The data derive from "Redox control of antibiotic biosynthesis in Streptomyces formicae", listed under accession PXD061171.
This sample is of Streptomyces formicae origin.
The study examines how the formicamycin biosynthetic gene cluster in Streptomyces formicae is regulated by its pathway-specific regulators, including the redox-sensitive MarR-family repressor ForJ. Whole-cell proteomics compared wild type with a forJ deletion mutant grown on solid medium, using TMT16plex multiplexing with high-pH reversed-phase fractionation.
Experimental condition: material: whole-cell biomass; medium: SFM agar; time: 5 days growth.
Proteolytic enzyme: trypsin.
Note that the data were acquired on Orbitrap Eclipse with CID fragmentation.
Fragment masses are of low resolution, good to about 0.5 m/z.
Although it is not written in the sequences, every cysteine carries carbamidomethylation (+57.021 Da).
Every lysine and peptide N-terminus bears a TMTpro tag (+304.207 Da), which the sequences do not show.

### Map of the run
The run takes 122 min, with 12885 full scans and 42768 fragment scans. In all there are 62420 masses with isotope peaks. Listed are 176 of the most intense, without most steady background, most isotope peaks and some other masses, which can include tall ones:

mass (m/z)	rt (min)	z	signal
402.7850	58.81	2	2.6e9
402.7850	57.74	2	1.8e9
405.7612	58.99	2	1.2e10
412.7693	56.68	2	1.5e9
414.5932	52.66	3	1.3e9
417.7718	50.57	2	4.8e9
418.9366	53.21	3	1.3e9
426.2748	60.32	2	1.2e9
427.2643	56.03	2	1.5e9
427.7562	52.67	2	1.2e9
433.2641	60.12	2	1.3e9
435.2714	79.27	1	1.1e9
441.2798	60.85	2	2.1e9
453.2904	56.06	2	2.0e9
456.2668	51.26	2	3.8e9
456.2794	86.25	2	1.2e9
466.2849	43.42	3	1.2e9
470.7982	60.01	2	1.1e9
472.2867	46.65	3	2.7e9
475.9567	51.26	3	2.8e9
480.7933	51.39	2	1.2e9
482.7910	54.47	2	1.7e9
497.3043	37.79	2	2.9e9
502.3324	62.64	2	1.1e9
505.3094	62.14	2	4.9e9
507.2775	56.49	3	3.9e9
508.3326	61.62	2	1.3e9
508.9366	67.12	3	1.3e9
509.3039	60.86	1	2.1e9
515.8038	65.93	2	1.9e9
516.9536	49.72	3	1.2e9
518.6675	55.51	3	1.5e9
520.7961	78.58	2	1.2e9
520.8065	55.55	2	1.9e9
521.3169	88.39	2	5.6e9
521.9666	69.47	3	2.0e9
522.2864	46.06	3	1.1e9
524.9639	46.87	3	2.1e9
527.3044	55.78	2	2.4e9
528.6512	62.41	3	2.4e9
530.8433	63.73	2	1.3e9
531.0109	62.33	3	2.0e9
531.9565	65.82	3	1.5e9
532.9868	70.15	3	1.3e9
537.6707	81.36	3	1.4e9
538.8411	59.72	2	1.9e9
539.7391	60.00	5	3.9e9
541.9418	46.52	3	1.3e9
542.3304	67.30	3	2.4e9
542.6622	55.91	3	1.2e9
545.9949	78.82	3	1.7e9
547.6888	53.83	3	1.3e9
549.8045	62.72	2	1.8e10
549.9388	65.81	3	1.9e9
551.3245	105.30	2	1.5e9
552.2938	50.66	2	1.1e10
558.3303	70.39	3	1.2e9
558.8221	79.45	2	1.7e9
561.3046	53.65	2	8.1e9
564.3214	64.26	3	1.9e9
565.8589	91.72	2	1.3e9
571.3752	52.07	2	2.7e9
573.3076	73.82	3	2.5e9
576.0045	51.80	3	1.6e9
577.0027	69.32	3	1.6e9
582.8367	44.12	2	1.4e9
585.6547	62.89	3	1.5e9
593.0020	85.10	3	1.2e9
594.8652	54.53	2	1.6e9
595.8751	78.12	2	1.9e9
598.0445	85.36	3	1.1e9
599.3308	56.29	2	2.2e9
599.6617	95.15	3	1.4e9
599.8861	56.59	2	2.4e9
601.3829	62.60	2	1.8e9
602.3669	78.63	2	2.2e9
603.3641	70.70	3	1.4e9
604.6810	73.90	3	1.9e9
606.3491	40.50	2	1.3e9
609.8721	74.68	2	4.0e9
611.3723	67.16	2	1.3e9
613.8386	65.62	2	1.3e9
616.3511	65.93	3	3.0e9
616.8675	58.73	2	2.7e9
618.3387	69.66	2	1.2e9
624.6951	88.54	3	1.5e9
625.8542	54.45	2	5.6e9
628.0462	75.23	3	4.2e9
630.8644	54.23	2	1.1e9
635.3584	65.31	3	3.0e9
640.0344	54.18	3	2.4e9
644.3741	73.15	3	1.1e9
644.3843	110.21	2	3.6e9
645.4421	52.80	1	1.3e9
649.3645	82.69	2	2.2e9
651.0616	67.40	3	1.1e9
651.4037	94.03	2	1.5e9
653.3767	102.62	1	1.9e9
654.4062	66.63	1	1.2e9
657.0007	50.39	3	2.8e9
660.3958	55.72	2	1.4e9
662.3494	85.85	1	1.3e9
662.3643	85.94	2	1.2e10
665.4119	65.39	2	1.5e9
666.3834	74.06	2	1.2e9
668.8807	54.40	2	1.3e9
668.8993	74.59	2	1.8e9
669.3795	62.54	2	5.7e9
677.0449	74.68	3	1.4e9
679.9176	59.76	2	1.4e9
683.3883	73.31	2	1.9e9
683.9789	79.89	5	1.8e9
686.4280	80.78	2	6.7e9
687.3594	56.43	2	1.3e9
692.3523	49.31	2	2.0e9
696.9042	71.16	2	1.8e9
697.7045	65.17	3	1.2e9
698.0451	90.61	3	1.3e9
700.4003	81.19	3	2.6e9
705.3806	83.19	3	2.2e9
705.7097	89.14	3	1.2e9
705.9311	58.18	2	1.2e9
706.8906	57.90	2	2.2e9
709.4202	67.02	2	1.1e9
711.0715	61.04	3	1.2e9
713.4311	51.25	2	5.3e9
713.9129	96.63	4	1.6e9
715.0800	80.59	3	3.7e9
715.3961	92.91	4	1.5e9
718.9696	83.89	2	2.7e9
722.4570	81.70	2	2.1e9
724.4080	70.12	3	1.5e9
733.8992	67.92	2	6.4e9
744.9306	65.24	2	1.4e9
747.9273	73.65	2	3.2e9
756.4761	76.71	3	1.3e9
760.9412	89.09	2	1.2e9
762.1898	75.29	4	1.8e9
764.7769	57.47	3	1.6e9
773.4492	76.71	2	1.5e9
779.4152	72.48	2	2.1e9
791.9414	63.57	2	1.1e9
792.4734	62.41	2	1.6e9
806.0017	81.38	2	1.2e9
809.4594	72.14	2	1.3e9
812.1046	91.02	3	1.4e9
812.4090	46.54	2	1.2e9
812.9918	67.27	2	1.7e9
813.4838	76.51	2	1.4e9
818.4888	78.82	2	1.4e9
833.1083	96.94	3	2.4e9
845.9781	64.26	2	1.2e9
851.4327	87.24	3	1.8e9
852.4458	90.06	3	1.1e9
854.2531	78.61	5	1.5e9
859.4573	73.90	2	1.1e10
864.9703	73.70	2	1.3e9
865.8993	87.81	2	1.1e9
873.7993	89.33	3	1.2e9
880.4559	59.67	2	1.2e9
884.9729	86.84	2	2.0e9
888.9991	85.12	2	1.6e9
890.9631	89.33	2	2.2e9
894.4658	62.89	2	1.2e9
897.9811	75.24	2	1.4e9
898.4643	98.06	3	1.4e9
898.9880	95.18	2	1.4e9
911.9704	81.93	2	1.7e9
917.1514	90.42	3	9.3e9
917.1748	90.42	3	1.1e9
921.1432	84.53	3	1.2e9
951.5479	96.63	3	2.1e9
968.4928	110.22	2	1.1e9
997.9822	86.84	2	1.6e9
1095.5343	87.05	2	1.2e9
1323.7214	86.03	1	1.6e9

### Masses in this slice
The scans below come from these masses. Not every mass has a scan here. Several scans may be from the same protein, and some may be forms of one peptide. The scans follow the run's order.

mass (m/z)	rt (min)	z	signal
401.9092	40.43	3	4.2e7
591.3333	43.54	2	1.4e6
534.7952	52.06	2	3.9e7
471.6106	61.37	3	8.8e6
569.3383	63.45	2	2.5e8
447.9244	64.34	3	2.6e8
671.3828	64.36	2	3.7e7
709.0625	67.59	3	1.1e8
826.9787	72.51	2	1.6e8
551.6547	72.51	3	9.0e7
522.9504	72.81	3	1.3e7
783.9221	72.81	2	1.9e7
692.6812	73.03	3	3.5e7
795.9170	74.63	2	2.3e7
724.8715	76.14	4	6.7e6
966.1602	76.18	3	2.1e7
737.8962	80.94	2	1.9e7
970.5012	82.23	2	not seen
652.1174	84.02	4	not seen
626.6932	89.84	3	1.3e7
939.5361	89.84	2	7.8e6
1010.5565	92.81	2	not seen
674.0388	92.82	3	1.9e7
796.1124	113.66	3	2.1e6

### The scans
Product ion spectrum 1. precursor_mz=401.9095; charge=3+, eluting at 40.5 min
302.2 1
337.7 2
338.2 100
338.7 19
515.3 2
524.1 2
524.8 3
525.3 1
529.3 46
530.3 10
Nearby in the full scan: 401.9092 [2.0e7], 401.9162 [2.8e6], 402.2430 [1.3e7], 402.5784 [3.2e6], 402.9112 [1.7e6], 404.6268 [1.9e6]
Likeliest peptide: RVDPGLSR
Confidence: 60%
Source protein: Dienelactone hydrolase family protein (KY5_6359, A0A291QIM3), if the peptide is right
Assigned peaks: 529.3 y5, 338.2 b3^2, 530.3 y5 iso1

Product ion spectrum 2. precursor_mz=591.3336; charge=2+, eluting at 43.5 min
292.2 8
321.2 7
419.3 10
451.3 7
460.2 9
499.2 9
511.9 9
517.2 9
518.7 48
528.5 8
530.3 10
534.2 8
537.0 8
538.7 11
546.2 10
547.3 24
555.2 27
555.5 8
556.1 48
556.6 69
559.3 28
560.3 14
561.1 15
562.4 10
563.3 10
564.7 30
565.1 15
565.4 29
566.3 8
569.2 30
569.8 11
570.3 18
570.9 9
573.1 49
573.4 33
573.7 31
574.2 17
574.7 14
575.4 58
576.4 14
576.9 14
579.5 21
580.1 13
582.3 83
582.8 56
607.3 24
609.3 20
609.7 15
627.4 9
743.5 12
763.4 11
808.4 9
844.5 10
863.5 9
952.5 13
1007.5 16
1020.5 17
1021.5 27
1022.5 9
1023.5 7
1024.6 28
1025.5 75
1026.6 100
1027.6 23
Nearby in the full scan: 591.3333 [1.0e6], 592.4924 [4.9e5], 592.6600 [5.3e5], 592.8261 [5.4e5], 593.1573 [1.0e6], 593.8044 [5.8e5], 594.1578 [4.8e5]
Likeliest peptide: NGVPATYR
Confidence: 60%
Source protein: Myo-inositol 2-dehydrogenase (KY5_0161c, A0A291Q0G0), if the peptide is right
Assigned peaks: 607.3 y5, 763.4 y7, 419.3 b1, 575.4 b3, 743.5 b5, 844.5 b6, 1007.5 b7, 321.2 y2-17, 547.3 a3, 582.3 precursor-18^2, 576.4 b3 iso1

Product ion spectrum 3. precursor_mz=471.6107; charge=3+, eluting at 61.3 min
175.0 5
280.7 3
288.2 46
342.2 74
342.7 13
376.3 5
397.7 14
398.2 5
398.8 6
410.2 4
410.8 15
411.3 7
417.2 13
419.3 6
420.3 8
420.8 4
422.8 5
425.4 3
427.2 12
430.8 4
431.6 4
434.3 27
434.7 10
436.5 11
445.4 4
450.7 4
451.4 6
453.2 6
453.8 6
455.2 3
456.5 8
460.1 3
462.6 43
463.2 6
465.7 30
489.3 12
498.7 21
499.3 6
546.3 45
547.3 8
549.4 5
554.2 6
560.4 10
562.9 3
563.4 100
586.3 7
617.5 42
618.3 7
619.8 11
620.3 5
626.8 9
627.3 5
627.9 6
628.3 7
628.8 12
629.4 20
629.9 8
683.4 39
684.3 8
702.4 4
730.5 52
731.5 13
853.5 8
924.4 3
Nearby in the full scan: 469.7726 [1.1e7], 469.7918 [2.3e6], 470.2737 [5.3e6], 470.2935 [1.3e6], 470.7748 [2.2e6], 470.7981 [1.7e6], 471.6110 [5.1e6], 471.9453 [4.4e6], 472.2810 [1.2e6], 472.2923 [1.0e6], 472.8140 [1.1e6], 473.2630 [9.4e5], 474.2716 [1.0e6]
Likeliest peptide: ALAGLHEELR
Confidence: 99%
Source protein: Uncharacterized protein (KY5_2790, A0A291Q8D1)
Assigned peaks: 288.2 y2, 417.2 y3, 546.3 y4, 683.4 y5, 342.2 y5^2, 853.5 y7, 427.2 y7^2, 924.4 y8, 462.6 y8^2, 376.3 b1, 489.3 b2, 560.4 b3, 617.5 b4, 730.5 b5, 434.3 b6^2, 498.7 b7^2, 563.4 b8^2, 619.8 b9^2, 465.7 precursor-18^3, 547.3 y4 iso1, 618.3 b4 iso1, 684.3 y5 iso1, 731.5 b5 iso1

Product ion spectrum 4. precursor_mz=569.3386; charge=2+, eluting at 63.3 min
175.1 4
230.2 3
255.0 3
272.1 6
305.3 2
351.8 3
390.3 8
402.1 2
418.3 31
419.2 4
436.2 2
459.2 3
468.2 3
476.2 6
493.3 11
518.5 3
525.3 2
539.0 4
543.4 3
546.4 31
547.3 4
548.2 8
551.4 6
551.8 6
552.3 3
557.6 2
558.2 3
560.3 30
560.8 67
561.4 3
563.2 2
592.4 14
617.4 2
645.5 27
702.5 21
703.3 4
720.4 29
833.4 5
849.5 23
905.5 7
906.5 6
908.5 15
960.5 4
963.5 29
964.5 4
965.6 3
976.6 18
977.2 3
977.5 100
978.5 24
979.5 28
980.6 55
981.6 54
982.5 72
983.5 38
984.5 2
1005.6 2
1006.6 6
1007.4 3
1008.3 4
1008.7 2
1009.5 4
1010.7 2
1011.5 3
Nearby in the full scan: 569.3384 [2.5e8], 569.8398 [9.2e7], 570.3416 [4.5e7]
Likeliest peptide: LQVGFNR
Confidence: 99%
Source protein: Myo-inositol 2-dehydrogenase (KY5_0161c, A0A291Q0G0)
Assigned peaks: 175.1 y1, 436.2 y3, 493.3 y4, 592.4 y5, 720.4 y6, 418.3 b1, 546.4 b2, 645.5 b3, 702.5 b4, 849.5 b5, 963.5 b6, 272.1 y2-17, 476.2 y4-17, 390.3 a1, 518.5 a2, 617.4 a3, 560.8 precursor-18^2, 547.3 b2 iso1, 964.5 b6 iso1

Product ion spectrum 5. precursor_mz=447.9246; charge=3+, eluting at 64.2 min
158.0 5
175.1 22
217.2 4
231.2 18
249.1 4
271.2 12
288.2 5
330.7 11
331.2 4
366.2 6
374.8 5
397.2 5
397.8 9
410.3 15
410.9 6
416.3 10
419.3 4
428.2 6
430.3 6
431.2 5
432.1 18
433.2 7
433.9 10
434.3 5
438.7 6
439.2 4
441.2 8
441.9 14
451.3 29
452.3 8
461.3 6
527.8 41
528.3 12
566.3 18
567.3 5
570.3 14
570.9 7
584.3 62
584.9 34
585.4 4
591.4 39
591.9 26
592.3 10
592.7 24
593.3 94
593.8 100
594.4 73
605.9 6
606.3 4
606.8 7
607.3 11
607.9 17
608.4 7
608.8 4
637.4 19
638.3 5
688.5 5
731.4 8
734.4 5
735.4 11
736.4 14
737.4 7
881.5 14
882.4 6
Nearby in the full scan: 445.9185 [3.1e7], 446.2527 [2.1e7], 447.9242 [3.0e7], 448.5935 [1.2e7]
Likeliest peptide: RPFADYLR
Confidence: 99%
Source protein: Dienelactone hydrolase family protein (KY5_6359, A0A291QIM3)
Assigned peaks: 175.1 y1, 288.2 y2, 451.3 y3, 566.3 y4, 637.4 y5, 881.5 y7, 441.2 y7^2, 461.3 b1, 231.2 b1^2, 527.8 b6^2, 584.3 b7^2, 271.2 y2-17, 688.5 b3-17, 452.3 y3 iso1, 567.3 y4 iso1, 638.3 y5 iso1, 882.4 y7 iso1

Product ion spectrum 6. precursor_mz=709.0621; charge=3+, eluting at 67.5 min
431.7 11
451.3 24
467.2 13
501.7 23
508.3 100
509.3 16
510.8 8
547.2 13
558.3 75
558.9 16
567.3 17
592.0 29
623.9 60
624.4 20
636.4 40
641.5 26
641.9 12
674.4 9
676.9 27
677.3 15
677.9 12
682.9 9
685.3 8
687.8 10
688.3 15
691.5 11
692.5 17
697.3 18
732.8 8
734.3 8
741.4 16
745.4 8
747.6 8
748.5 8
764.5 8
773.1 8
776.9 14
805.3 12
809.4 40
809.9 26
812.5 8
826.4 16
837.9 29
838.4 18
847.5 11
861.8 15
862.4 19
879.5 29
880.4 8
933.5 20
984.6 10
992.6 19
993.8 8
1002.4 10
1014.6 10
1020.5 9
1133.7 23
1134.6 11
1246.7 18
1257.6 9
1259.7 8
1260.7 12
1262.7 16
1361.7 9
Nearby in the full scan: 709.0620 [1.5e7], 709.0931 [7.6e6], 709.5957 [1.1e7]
Likeliest peptide: N[Deamidated]GGSLAGASIIDQQGK
Confidence: 95%
Source protein: Lipoprotein (KY5_5145, A0A291QFC6)
Assigned peaks: 451.3 y1, 508.3 y2, 636.4 y3, 764.5 y4, 879.5 y5, 992.6 y6, 734.3 b5, 805.3 b6, 933.5 b8, 1020.5 b9, 510.8 b9^2, 1133.7 b10, 567.3 b10^2, 1246.7 b11, 623.9 b11^2, 1361.7 b12, 745.4 b13^2, 809.4 b14^2, 837.9 b15^2, 501.7 b9-18^2, 558.3 b10-18^2, 509.3 y2 iso1, 880.4 y5 iso1, 1134.6 b10 iso1

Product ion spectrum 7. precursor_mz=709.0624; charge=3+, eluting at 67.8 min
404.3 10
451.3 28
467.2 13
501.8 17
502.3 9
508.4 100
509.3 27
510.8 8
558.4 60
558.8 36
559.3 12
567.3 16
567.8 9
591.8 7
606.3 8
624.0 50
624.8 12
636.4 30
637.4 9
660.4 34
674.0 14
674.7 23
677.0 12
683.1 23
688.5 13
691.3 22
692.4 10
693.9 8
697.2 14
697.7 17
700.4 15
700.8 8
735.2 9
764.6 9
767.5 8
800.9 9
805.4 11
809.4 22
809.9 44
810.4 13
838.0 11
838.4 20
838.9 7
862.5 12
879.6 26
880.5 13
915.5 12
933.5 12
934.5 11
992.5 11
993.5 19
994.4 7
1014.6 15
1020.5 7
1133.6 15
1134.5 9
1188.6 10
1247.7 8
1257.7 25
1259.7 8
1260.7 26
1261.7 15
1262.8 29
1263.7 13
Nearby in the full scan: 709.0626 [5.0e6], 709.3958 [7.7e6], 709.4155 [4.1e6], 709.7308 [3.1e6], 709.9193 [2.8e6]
Same precursor as scan 6 and at about the same time. Recurring here: scan 6's b14^2, b15^2, y1, y2, y3, y4, y5 and y6.
Likeliest peptide: N[Deamidated]GGSLAGASIIDQQGK
Confidence: 90%
Source protein: Lipoprotein (KY5_5145, A0A291QFC6)
Assigned peaks: 451.3 y1, 508.4 y2, 636.4 y3, 764.6 y4, 879.6 y5, 992.5 y6, 805.4 b6, 862.5 b7, 933.5 b8, 467.2 b8^2, 1020.5 b9, 510.8 b9^2, 1133.6 b10, 567.3 b10^2, 624.0 b11^2, 809.9 b14^2, 838.4 b15^2, 915.5 b8-18, 501.8 b9-18^2, 558.4 b10-18^2, 509.3 y2 iso1, 637.4 y3 iso1, 880.5 y5 iso1, 1134.5 b10 iso1

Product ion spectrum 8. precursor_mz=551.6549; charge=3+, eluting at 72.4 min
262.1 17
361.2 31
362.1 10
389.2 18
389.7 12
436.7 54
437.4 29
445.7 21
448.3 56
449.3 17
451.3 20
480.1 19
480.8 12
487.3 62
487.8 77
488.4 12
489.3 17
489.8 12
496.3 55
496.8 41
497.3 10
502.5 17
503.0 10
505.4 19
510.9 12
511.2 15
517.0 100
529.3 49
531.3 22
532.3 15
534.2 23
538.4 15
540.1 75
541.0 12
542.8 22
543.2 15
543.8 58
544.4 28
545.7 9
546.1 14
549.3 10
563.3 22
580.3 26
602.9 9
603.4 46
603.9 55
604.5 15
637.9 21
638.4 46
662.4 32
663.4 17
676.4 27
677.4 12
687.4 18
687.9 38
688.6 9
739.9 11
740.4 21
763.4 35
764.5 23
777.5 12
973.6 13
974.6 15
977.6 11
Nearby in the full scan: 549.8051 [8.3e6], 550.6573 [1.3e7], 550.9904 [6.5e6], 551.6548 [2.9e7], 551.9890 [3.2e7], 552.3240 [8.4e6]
Likeliest peptide: SNGITLTITSVSR
Confidence: 99%
Source protein: Lipoprotein (KY5_5145, A0A291QFC6)
Assigned peaks: 262.1 y2, 361.2 y3, 448.3 y4, 549.3 y5, 662.4 y6, 763.4 y7, 977.6 y9, 489.8 y9^2, 563.3 b3, 676.4 b4, 777.5 b5, 496.3 b7^2, 603.4 b9^2, 740.4 b12^2, 531.3 y5-18, 436.7 b6-18^2, 973.6 b7-18, 487.3 b7-18^2, 543.8 b8-18^2, 362.1 y3 iso1, 449.3 y4 iso1, 663.4 y6 iso1, 677.4 b4 iso1

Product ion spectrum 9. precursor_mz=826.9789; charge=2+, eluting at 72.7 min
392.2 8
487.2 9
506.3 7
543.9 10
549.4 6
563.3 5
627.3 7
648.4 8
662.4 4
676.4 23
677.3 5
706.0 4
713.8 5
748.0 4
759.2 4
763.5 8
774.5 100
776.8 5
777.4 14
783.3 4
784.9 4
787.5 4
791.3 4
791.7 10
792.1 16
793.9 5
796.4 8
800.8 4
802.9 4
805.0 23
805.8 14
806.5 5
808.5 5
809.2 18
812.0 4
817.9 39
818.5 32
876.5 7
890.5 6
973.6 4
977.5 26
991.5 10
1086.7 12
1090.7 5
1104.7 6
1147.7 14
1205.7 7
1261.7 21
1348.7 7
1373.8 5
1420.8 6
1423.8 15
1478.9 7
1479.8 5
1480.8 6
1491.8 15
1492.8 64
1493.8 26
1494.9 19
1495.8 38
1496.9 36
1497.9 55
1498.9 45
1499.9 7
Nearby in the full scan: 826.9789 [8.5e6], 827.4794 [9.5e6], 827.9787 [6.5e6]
The same neutral mass as scan 8, in a different charge state and at about the same time. Recurring here: scan 8's b3, b4, b5, y5, y6, y7 and y9.
Likeliest peptide: SNGITLTITSVSR
Confidence: 99%
Source protein: Lipoprotein (KY5_5145, A0A291QFC6)
Assigned peaks: 549.4 y5, 662.4 y6, 763.5 y7, 876.5 y8, 977.5 y9, 1090.7 y10, 1147.7 y11, 1261.7 y12, 392.2 b1, 506.3 b2, 563.3 b3, 676.4 b4, 777.4 b5, 890.5 b6, 991.5 b7, 1104.7 b8, 1205.7 b9, 1478.9 b12, 973.6 b7-18, 1086.7 b8-18, 1373.8 b11-18, 648.4 a4, 817.9 precursor-18^2, 677.3 b4 iso1, 1479.8 b12 iso1

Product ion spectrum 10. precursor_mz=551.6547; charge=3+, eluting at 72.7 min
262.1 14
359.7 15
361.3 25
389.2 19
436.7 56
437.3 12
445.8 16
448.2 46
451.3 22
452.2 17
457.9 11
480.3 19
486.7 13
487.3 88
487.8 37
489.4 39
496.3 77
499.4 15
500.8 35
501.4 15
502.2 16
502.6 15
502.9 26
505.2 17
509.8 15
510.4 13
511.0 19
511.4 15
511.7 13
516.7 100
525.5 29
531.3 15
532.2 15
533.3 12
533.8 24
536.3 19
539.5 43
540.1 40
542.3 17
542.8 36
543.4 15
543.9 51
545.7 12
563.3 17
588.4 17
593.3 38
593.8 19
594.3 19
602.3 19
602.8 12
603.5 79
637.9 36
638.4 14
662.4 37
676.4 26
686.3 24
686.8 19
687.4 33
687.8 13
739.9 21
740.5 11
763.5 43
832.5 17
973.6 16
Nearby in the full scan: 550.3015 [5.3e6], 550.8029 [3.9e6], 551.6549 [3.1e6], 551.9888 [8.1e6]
The same precursor as scan 8 and at about the same time. Shared peaks include scan 8's b9^2, b12^2, y2, y3, y4, y6, y7 and y9^2.
Likeliest peptide: SNGITLTITSVSR
Confidence: 99%
Source protein: Lipoprotein (KY5_5145, A0A291QFC6)
Assigned peaks: 262.1 y2, 361.3 y3, 448.2 y4, 662.4 y6, 763.5 y7, 489.4 y9^2, 563.3 b3, 676.4 b4, 445.8 b6^2, 496.3 b7^2, 603.5 b9^2, 739.9 b12^2, 531.3 y5-18, 532.2 y5-17, 436.7 b6-18^2, 973.6 b7-18, 487.3 b7-18^2, 543.9 b8-18^2, 637.9 b10-18^2, 687.4 b11-18^2

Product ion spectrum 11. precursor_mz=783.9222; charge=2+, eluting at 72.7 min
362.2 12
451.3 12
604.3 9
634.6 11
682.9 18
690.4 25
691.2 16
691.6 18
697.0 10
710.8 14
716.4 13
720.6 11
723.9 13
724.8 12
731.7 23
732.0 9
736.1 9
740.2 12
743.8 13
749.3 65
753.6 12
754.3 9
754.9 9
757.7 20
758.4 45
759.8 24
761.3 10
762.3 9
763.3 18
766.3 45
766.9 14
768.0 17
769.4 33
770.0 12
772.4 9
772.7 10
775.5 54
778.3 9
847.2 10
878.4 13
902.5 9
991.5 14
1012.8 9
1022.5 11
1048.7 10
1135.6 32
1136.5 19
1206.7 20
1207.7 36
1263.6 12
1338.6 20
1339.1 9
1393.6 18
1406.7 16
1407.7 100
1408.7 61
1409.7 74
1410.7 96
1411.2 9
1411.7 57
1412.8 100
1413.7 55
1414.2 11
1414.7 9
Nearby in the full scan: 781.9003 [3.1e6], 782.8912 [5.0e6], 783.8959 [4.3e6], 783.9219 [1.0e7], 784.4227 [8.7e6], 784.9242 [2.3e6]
Likeliest peptide: GASGLVSCVAWR
Confidence: 90%
Source protein: Glycerol kinase (KY5_7303, A0A291QKV0)
Assigned peaks: 778.3 y6, 362.2 b1, 690.4 b5, 1135.6 b9, 1206.7 b10, 1136.5 b9 iso1

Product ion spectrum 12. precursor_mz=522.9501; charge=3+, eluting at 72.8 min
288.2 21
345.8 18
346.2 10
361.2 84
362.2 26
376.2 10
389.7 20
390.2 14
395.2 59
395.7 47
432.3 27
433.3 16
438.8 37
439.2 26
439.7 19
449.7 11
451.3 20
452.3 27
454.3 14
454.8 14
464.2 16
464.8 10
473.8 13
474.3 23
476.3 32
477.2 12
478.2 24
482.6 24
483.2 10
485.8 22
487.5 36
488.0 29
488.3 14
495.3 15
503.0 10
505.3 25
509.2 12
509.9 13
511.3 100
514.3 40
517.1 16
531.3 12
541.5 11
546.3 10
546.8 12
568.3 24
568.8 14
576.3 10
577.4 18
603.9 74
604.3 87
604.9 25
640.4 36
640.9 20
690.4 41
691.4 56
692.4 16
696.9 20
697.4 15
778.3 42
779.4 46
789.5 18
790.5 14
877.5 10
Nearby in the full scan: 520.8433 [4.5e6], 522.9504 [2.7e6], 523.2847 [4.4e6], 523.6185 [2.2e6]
Likeliest peptide: GASGLVSCVAWR
Confidence: 99%
Source protein: Glycerol kinase (KY5_7303, A0A291QKV0)
Assigned peaks: 361.2 y2, 432.3 y3, 531.3 y4, 691.4 y5, 778.3 y6, 389.7 y6^2, 877.5 y7, 577.4 b4, 690.4 b5, 789.5 b6, 395.2 b6^2, 438.8 b7^2, 696.9 b11^2, 692.4 y5 iso1

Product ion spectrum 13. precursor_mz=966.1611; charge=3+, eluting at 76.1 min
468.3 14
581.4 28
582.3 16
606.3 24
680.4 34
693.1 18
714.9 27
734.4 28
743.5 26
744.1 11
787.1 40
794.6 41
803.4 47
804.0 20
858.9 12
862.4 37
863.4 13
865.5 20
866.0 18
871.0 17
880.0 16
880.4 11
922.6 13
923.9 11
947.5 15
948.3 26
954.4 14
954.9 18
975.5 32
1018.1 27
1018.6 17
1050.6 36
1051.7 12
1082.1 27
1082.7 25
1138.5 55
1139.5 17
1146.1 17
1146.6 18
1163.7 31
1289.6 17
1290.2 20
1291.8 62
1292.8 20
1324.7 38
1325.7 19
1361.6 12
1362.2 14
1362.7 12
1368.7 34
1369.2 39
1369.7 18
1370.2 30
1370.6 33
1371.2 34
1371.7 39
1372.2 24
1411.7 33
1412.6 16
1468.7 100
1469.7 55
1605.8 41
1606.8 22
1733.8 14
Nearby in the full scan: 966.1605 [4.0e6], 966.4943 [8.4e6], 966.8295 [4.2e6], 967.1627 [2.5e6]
Likeliest peptide: YLVNAGQLQHGSWYLQQGTEGSR
Confidence: 99%
Source protein: Myo-inositol 2-dehydrogenase (KY5_0161c, A0A291Q0G0)
Assigned peaks: 606.3 y6, 734.4 y7, 862.4 y8, 975.5 y9, 1138.5 y10, 1324.7 y11, 1411.7 y12, 1468.7 y13, 1605.8 y14, 803.4 y14^2, 1733.8 y15, 923.9 y16^2, 468.3 b1, 581.4 b2, 680.4 b3, 865.5 b5, 922.6 b6, 1050.6 b7, 1163.7 b8, 1291.8 b9, 714.9 b10^2, 743.5 b11^2, 787.1 b12^2, 880.0 b13^2, 1018.1 b15^2, 1082.1 b16^2, 1146.1 b17^2, 1289.6 b20^2, 1362.2 b22^2, 871.0 b13-18^2, 794.6 b4 or y14-18^2, 863.4 y8 iso1, 1051.7 b7 iso1, 1139.5 y10 iso1, 1292.8 b9 iso1, 1325.7 y11 iso1, 1412.6 y12 iso1, 1469.7 y13 iso1, 1606.8 y14 iso1

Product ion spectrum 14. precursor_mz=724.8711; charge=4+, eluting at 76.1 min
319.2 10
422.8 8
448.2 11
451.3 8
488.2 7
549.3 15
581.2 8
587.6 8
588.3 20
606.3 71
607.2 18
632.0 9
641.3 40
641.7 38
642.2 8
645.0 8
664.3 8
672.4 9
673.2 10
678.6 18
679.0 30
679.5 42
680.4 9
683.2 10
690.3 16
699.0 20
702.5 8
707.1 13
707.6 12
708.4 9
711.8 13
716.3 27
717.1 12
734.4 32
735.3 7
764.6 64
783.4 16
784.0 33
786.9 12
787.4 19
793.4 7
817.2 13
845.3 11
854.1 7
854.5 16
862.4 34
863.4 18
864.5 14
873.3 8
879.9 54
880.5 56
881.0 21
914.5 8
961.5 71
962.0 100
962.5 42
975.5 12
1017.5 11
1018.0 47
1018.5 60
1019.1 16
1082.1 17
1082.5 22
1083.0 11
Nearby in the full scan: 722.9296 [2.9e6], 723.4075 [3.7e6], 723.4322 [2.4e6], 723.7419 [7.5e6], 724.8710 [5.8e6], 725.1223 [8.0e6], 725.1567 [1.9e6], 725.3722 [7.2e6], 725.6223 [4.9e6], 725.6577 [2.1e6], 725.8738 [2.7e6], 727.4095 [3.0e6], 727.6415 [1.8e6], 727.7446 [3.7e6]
Same neutral mass as scan 13, in a different charge state and at about the same time. Recurring here: scan 13's b12^2, b13^2, b15^2, b16^2, y6, y7, y8 and y9.
Likeliest peptide: YLVNAGQLQHGSWYLQQGTEGSR
Confidence: 99%
Source protein: Myo-inositol 2-dehydrogenase (KY5_0161c, A0A291Q0G0)
Assigned peaks: 319.2 y3, 448.2 y4, 549.3 y5, 606.3 y6, 734.4 y7, 862.4 y8, 975.5 y9, 488.2 y9^2, 581.2 b2, 787.4 b12^2, 880.5 b13^2, 962.0 b14^2, 1018.5 b15^2, 1082.5 b16^2, 588.3 y6-18, 716.3 y7-18, 845.3 y8-17, 607.2 y6 iso1, 717.1 y7-18 iso1, 735.3 y7 iso1, 863.4 y8 iso1

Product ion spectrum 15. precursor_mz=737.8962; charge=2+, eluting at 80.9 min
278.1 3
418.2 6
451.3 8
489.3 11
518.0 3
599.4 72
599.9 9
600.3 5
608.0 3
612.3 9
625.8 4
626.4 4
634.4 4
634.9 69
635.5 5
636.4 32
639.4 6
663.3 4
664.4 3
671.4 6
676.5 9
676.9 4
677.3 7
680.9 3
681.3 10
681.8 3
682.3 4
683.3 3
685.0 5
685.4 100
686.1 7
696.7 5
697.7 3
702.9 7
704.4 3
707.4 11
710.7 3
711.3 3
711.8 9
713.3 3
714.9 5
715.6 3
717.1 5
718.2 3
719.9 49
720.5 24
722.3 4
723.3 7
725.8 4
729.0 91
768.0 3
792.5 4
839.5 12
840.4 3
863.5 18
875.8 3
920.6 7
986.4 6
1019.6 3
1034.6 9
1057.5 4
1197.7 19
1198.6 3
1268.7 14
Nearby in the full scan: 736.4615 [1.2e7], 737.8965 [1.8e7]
Likeliest peptide: LAFVGAGNYATS
Confidence: 99%
Source protein: Myo-inositol 2-dehydrogenase (KY5_0161c, A0A291Q0G0)
Assigned peaks: 278.1 y3, 612.3 y6, 839.5 y9, 986.4 y10, 1057.5 y11, 418.2 b1, 489.3 b2, 636.4 b3, 792.5 b5, 863.5 b6, 920.6 b7, 1034.6 b8, 1197.7 b9, 1268.7 b10, 722.3 y8-18, 723.3 y8-17, 707.4 a4, 729.0 precursor-18^2, 840.4 y9 iso1, 1198.6 b9 iso1

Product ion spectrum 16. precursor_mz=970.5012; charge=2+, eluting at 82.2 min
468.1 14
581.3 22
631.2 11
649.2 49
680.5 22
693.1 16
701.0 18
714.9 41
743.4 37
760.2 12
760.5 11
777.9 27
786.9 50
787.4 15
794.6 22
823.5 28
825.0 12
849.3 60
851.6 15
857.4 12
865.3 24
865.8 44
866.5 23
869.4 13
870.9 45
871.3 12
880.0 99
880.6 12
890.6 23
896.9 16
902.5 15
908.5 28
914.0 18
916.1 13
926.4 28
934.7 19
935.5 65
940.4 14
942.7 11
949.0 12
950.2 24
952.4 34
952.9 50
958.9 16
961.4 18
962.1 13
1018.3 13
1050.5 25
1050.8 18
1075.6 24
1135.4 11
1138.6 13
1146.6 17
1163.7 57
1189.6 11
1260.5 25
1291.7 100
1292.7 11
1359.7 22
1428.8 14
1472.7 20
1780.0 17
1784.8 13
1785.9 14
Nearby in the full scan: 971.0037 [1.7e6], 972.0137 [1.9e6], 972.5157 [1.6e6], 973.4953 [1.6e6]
Compared with scan 14, this peptide measures about 956.47 Da lighter. Recurring here: scan 14's b2, b12^2 and b13^2.
Likeliest peptide: YLVNAGQLQHGSWY
Confidence: 99%
Source protein: Myo-inositol 2-dehydrogenase (KY5_0161c, A0A291Q0G0)
Assigned peaks: 649.2 y5, 890.6 y7, 1018.3 y8, 1075.6 y9, 1146.6 y10, 1260.5 y11, 1359.7 y12, 1472.7 y13, 468.1 b1, 581.3 b2, 680.5 b3, 794.6 b4, 1050.5 b7, 1163.7 b8, 1291.7 b9, 1428.8 b10, 714.9 b10^2, 743.4 b11^2, 786.9 b12^2, 880.0 b13^2, 631.2 y5-18, 961.4 precursor-18^2, 1292.7 b9 iso1

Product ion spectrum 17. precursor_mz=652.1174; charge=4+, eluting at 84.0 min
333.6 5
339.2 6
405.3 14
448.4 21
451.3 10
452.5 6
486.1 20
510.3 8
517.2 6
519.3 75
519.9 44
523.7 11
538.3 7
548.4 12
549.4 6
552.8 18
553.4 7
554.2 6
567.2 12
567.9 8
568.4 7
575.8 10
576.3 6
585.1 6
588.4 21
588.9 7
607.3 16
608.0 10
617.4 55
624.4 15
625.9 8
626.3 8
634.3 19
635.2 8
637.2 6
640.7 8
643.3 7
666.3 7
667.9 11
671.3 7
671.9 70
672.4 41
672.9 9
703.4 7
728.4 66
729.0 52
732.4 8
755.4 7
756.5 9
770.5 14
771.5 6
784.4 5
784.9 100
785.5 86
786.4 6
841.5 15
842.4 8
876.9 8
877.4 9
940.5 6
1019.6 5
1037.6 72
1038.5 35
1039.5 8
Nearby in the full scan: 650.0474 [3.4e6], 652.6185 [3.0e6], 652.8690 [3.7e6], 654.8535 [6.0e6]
Likeliest peptide: DFVDKEIIPVATDLEHR
Confidence: 99%
Source protein: Methylsuccinyl-CoA dehydrogenase (KY5_6783c, A0A291QJB2)
Assigned peaks: 770.5 y6, 841.5 y7, 940.5 y8, 1037.6 y9, 519.3 y9^2, 575.8 y10^2, 567.2 b2, 666.3 b3, 607.3 b5^2, 671.9 b6^2, 728.4 b7^2, 784.9 b8^2, 771.5 y6 iso1, 842.4 y7 iso1, 1038.5 y9 iso1

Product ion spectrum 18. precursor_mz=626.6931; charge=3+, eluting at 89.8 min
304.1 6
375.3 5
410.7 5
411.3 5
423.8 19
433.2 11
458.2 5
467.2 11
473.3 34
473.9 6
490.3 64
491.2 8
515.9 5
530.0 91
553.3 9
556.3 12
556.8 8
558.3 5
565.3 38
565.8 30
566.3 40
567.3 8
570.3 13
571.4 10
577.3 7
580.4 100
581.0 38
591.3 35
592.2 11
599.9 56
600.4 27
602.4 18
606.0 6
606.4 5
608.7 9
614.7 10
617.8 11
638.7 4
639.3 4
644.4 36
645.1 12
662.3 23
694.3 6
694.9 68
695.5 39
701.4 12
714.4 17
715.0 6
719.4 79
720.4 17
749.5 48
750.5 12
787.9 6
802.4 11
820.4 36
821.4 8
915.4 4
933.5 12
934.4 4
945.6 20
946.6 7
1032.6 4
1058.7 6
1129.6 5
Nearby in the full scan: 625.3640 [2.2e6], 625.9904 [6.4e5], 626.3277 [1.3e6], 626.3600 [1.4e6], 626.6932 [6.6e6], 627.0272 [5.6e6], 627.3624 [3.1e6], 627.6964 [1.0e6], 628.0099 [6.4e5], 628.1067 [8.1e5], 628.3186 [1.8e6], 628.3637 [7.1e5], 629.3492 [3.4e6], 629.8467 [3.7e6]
Likeliest peptide: VVVFPVITGATGEER
Confidence: 99%
Source protein: Bacterial bifunctional deaminase-reductase C-terminal domain-containing protein (KY5_6235c, A0A291QIH4)
Assigned peaks: 304.1 y2, 433.2 y3, 490.3 y4, 591.3 y5, 662.3 y6, 719.4 y7, 820.4 y8, 410.7 y8^2, 933.5 y9, 467.2 y9^2, 1032.6 y10, 1129.6 y11, 565.3 y11^2, 639.3 y12^2, 602.4 b3, 749.5 b4, 423.8 b5^2, 945.6 b6, 1058.7 b7, 530.0 b7^2, 580.4 b8^2, 608.7 b9^2, 644.4 b10^2, 694.9 b11^2, 787.9 b13^2, 701.4 y7-18, 802.4 y8-18, 458.2 y9-18^2, 556.3 y11-18^2, 599.9 b9-18^2, 714.4 b12-18^2, 491.2 y4 iso1, 592.2 y5 iso1, 720.4 y7 iso1, 750.5 b4 iso1, 821.4 y8 iso1, 934.4 y9 iso1, 946.6 b6 iso1

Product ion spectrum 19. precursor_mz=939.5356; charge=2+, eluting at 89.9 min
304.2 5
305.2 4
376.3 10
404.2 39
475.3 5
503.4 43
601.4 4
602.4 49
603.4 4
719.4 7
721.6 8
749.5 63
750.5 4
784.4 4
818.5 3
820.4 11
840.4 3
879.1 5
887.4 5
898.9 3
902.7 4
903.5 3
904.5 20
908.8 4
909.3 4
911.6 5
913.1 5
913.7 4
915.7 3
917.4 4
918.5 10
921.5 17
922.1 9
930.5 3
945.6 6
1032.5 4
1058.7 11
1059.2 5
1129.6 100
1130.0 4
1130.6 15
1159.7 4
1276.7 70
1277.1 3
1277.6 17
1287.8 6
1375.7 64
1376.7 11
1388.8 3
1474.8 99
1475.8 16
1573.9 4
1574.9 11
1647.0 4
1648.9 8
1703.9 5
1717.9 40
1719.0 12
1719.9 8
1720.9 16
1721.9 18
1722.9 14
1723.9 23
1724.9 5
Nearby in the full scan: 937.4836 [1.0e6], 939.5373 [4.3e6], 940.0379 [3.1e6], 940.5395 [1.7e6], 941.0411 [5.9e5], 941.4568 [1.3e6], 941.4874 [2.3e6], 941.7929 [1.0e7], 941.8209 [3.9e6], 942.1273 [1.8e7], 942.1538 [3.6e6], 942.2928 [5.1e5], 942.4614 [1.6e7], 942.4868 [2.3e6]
The same neutral mass as scan 18, at another charge and at about the same time. Recurring here: that scan's b4, b6, b7, y2, y7, y8, y10 and y11.
Likeliest peptide: VVVFPVITGATGEER
Confidence: 99%
Source protein: Bacterial bifunctional deaminase-reductase C-terminal domain-containing protein (KY5_6235c, A0A291QIH4)
Assigned peaks: 304.2 y2, 719.4 y7, 820.4 y8, 1032.5 y10, 1129.6 y11, 1276.7 y12, 1375.7 y13, 1474.8 y14, 404.2 b1, 503.4 b2, 602.4 b3, 749.5 b4, 945.6 b6, 1058.7 b7, 1159.7 b8, 1287.8 b10, 1388.8 b11, 1574.9 b13, 1703.9 b14, 376.3 a1, 475.3 a2, 721.6 a4, 818.5 a5, 930.5 precursor-18^2, 603.4 b3 iso1, 750.5 b4 iso1, 1376.7 y13 iso1, 1475.8 y14 iso1

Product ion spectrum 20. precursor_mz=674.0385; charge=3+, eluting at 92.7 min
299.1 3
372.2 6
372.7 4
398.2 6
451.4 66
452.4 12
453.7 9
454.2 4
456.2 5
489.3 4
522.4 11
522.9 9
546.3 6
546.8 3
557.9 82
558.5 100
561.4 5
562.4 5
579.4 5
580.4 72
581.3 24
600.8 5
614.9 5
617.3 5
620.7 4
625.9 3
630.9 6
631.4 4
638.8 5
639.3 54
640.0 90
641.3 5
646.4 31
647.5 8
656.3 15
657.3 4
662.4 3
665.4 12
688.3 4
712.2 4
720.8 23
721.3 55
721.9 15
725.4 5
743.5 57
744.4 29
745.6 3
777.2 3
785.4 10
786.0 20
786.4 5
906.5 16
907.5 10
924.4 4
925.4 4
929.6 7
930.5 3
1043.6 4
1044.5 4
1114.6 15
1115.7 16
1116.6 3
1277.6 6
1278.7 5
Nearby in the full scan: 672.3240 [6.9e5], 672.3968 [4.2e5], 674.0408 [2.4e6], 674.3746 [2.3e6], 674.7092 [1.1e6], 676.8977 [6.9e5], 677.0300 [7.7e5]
Likeliest peptide: LDLPWNAYYEK
Confidence: 99%
Source protein: Myo-inositol 2-dehydrogenase (KY5_0161c, A0A291Q0G0)
Assigned peaks: 451.4 y1, 580.4 y2, 906.5 y4, 453.7 y4^2, 489.3 y5^2, 546.3 y6^2, 646.4 b3, 929.6 b5, 1043.6 b6, 522.4 b6^2, 1114.6 b7, 557.9 b7^2, 721.3 b9^2, 785.4 b10^2, 562.4 y2-18, 639.3 y7^2 or b8^2, 743.5 y3 or b4, 452.4 y1 iso1, 581.3 y2 iso1, 647.5 b3 iso1, 907.5 y4 iso1, 930.5 b5 iso1

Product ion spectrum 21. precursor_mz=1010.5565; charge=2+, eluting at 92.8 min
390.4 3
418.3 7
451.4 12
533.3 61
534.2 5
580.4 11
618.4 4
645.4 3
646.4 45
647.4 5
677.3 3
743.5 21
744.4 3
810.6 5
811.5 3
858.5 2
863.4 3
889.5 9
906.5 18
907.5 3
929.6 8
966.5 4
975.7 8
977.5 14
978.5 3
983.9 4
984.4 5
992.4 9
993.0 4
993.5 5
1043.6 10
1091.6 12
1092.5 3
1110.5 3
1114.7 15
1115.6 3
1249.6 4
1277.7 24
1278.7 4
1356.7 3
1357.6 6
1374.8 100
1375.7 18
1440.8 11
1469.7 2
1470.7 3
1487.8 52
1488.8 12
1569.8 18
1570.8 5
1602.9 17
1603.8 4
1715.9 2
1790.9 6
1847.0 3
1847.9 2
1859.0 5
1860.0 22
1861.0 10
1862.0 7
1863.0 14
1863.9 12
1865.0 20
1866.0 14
The same neutral mass as scan 20, at another charge and at about the same time. Shared peaks include scan 20's b3, b5, b6, b7, y1, y2 and y4.
Likeliest peptide: LDLPWNAYYEK
Confidence: 99%
Source protein: Myo-inositol 2-dehydrogenase (KY5_0161c, A0A291Q0G0)
Assigned peaks: 451.4 y1, 580.4 y2, 906.5 y4, 977.5 y5, 1091.6 y6, 1374.8 y8, 1487.8 y9, 1602.9 y10, 418.3 b1, 533.3 b2, 646.4 b3, 929.6 b5, 1043.6 b6, 1114.7 b7, 1440.8 b9, 1569.8 b10, 889.5 y4-17, 1356.7 y8-18, 1357.6 y8-17, 1469.7 y9-18, 1470.7 y9-17, 390.4 a1, 618.4 a3, 743.5 y3 or b4, 1277.7 y7 or b8, 534.2 b2 iso1, 647.4 b3 iso1, 907.5 y4 iso1, 978.5 y5 iso1, 1092.5 y6 iso1, 1115.6 b7 iso1, 1375.7 y8 iso1, 1488.8 y9 iso1, 1570.8 b10 iso1, 1603.8 y10 iso1

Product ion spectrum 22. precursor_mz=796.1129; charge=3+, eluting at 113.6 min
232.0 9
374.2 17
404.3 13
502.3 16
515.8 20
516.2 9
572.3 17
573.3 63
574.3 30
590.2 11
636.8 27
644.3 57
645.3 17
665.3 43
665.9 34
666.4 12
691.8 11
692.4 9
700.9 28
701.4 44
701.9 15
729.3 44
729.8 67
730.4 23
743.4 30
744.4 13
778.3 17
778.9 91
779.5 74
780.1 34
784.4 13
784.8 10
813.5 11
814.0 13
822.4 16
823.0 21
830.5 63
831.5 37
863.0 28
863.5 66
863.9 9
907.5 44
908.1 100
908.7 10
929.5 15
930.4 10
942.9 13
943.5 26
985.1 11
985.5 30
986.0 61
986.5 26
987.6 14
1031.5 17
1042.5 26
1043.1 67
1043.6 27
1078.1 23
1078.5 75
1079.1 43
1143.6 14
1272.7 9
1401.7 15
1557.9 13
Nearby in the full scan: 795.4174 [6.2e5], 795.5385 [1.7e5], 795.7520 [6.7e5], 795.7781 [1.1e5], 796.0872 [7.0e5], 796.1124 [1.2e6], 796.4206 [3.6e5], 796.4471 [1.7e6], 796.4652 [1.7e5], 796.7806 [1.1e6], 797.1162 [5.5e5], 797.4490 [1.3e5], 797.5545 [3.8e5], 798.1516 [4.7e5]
Likeliest peptide: LLDLAEALEGAGVSVAAQAAGR
Confidence: 99%
Source protein: Uncharacterized protein (KY5_0196, A0A291Q141)
Assigned peaks: 232.0 y2, 374.2 y4, 502.3 y5, 573.3 y6, 644.3 y7, 743.4 y8, 830.5 y9, 929.5 y10, 985.5 y21^2, 515.8 b7^2, 572.3 b8^2, 1272.7 b9, 636.8 b9^2, 700.9 b11^2, 729.8 b12^2, 822.4 b14^2, 907.5 b16^2, 943.5 b17^2, 1043.1 b19^2, 1078.5 b20^2, 778.9 y17^2 or b13^2, 813.5 y9-17 or b14-18^2, 574.3 y6 iso1, 645.3 y7 iso1, 744.4 y8 iso1, 831.5 y9 iso1, 930.4 y10 iso1

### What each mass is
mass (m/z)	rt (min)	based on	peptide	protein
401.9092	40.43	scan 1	RVDPGLSR (uncertain)	Dienelactone hydrolase family protein (A0A291QIM3), if the peptide is right
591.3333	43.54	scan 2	NGVPATYR (uncertain)	Myo-inositol 2-dehydrogenase (A0A291Q0G0), if the peptide is right
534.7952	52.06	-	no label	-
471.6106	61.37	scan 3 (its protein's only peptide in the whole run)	ALAGLHEELR	Uncharacterized protein (A0A291Q8D1) (rests on one peptide)
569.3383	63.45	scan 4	LQVGFNR	Myo-inositol 2-dehydrogenase (A0A291Q0G0)
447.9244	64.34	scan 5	RPFADYLR	Dienelactone hydrolase family protein (A0A291QIM3)
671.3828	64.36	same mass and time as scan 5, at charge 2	RPFADYLR	Dienelactone hydrolase family protein (A0A291QIM3)
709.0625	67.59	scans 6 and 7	N[Deamidated]GGSLAGASIIDQQGK	Lipoprotein (A0A291QFC6)
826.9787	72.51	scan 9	SNGITLTITSVSR	Lipoprotein (A0A291QFC6)
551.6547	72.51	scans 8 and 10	SNGITLTITSVSR	Lipoprotein (A0A291QFC6)
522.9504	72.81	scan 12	GASGLVSCVAWR	Glycerol kinase (A0A291QKV0)
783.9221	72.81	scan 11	GASGLVSCVAWR	Glycerol kinase (A0A291QKV0)
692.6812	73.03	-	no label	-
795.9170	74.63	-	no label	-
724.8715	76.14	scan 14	YLVNAGQLQHGSWYLQQGTEGSR	Myo-inositol 2-dehydrogenase (A0A291Q0G0)
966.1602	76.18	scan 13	YLVNAGQLQHGSWYLQQGTEGSR	Myo-inositol 2-dehydrogenase (A0A291Q0G0)
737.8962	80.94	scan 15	LAFVGAGNYATS	Myo-inositol 2-dehydrogenase (A0A291Q0G0)
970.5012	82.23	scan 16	YLVNAGQLQHGSWY	Myo-inositol 2-dehydrogenase (A0A291Q0G0)
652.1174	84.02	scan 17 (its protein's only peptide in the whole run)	DFVDKEIIPVATDLEHR	Methylsuccinyl-CoA dehydrogenase (A0A291QJB2) (rests on one peptide)
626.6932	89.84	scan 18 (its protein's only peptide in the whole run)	VVVFPVITGATGEER	Bacterial bifunctional deaminase-reductase C-terminal domain-containing protein (A0A291QIH4) (rests on one peptide)
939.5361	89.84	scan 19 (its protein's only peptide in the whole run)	VVVFPVITGATGEER	Bacterial bifunctional deaminase-reductase C-terminal domain-containing protein (A0A291QIH4) (rests on one peptide)
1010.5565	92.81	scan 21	LDLPWNAYYEK	Myo-inositol 2-dehydrogenase (A0A291Q0G0)
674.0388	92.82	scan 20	LDLPWNAYYEK	Myo-inositol 2-dehydrogenase (A0A291Q0G0)
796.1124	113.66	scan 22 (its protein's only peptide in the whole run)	LLDLAEALEGAGVSVAAQAAGR	Uncharacterized protein (A0A291Q141) (rests on one peptide)

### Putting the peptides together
- Scans 4, 13, 14, 15, 16, 20 and 21: 5 peptides of Myo-inositol 2-dehydrogenase (KY5_0161c, A0A291Q0G0). These scans cover residues 275-285, 410-421, 525-531 and 555-577 of its 728 residues. Scan 2 may belong here too.
- Scans 6, 7, 8, 9 and 10: 2 peptides of Lipoprotein (KY5_5145, A0A291QFC6). These scans cover residues 75-87 and 122-137 of its 199 residues.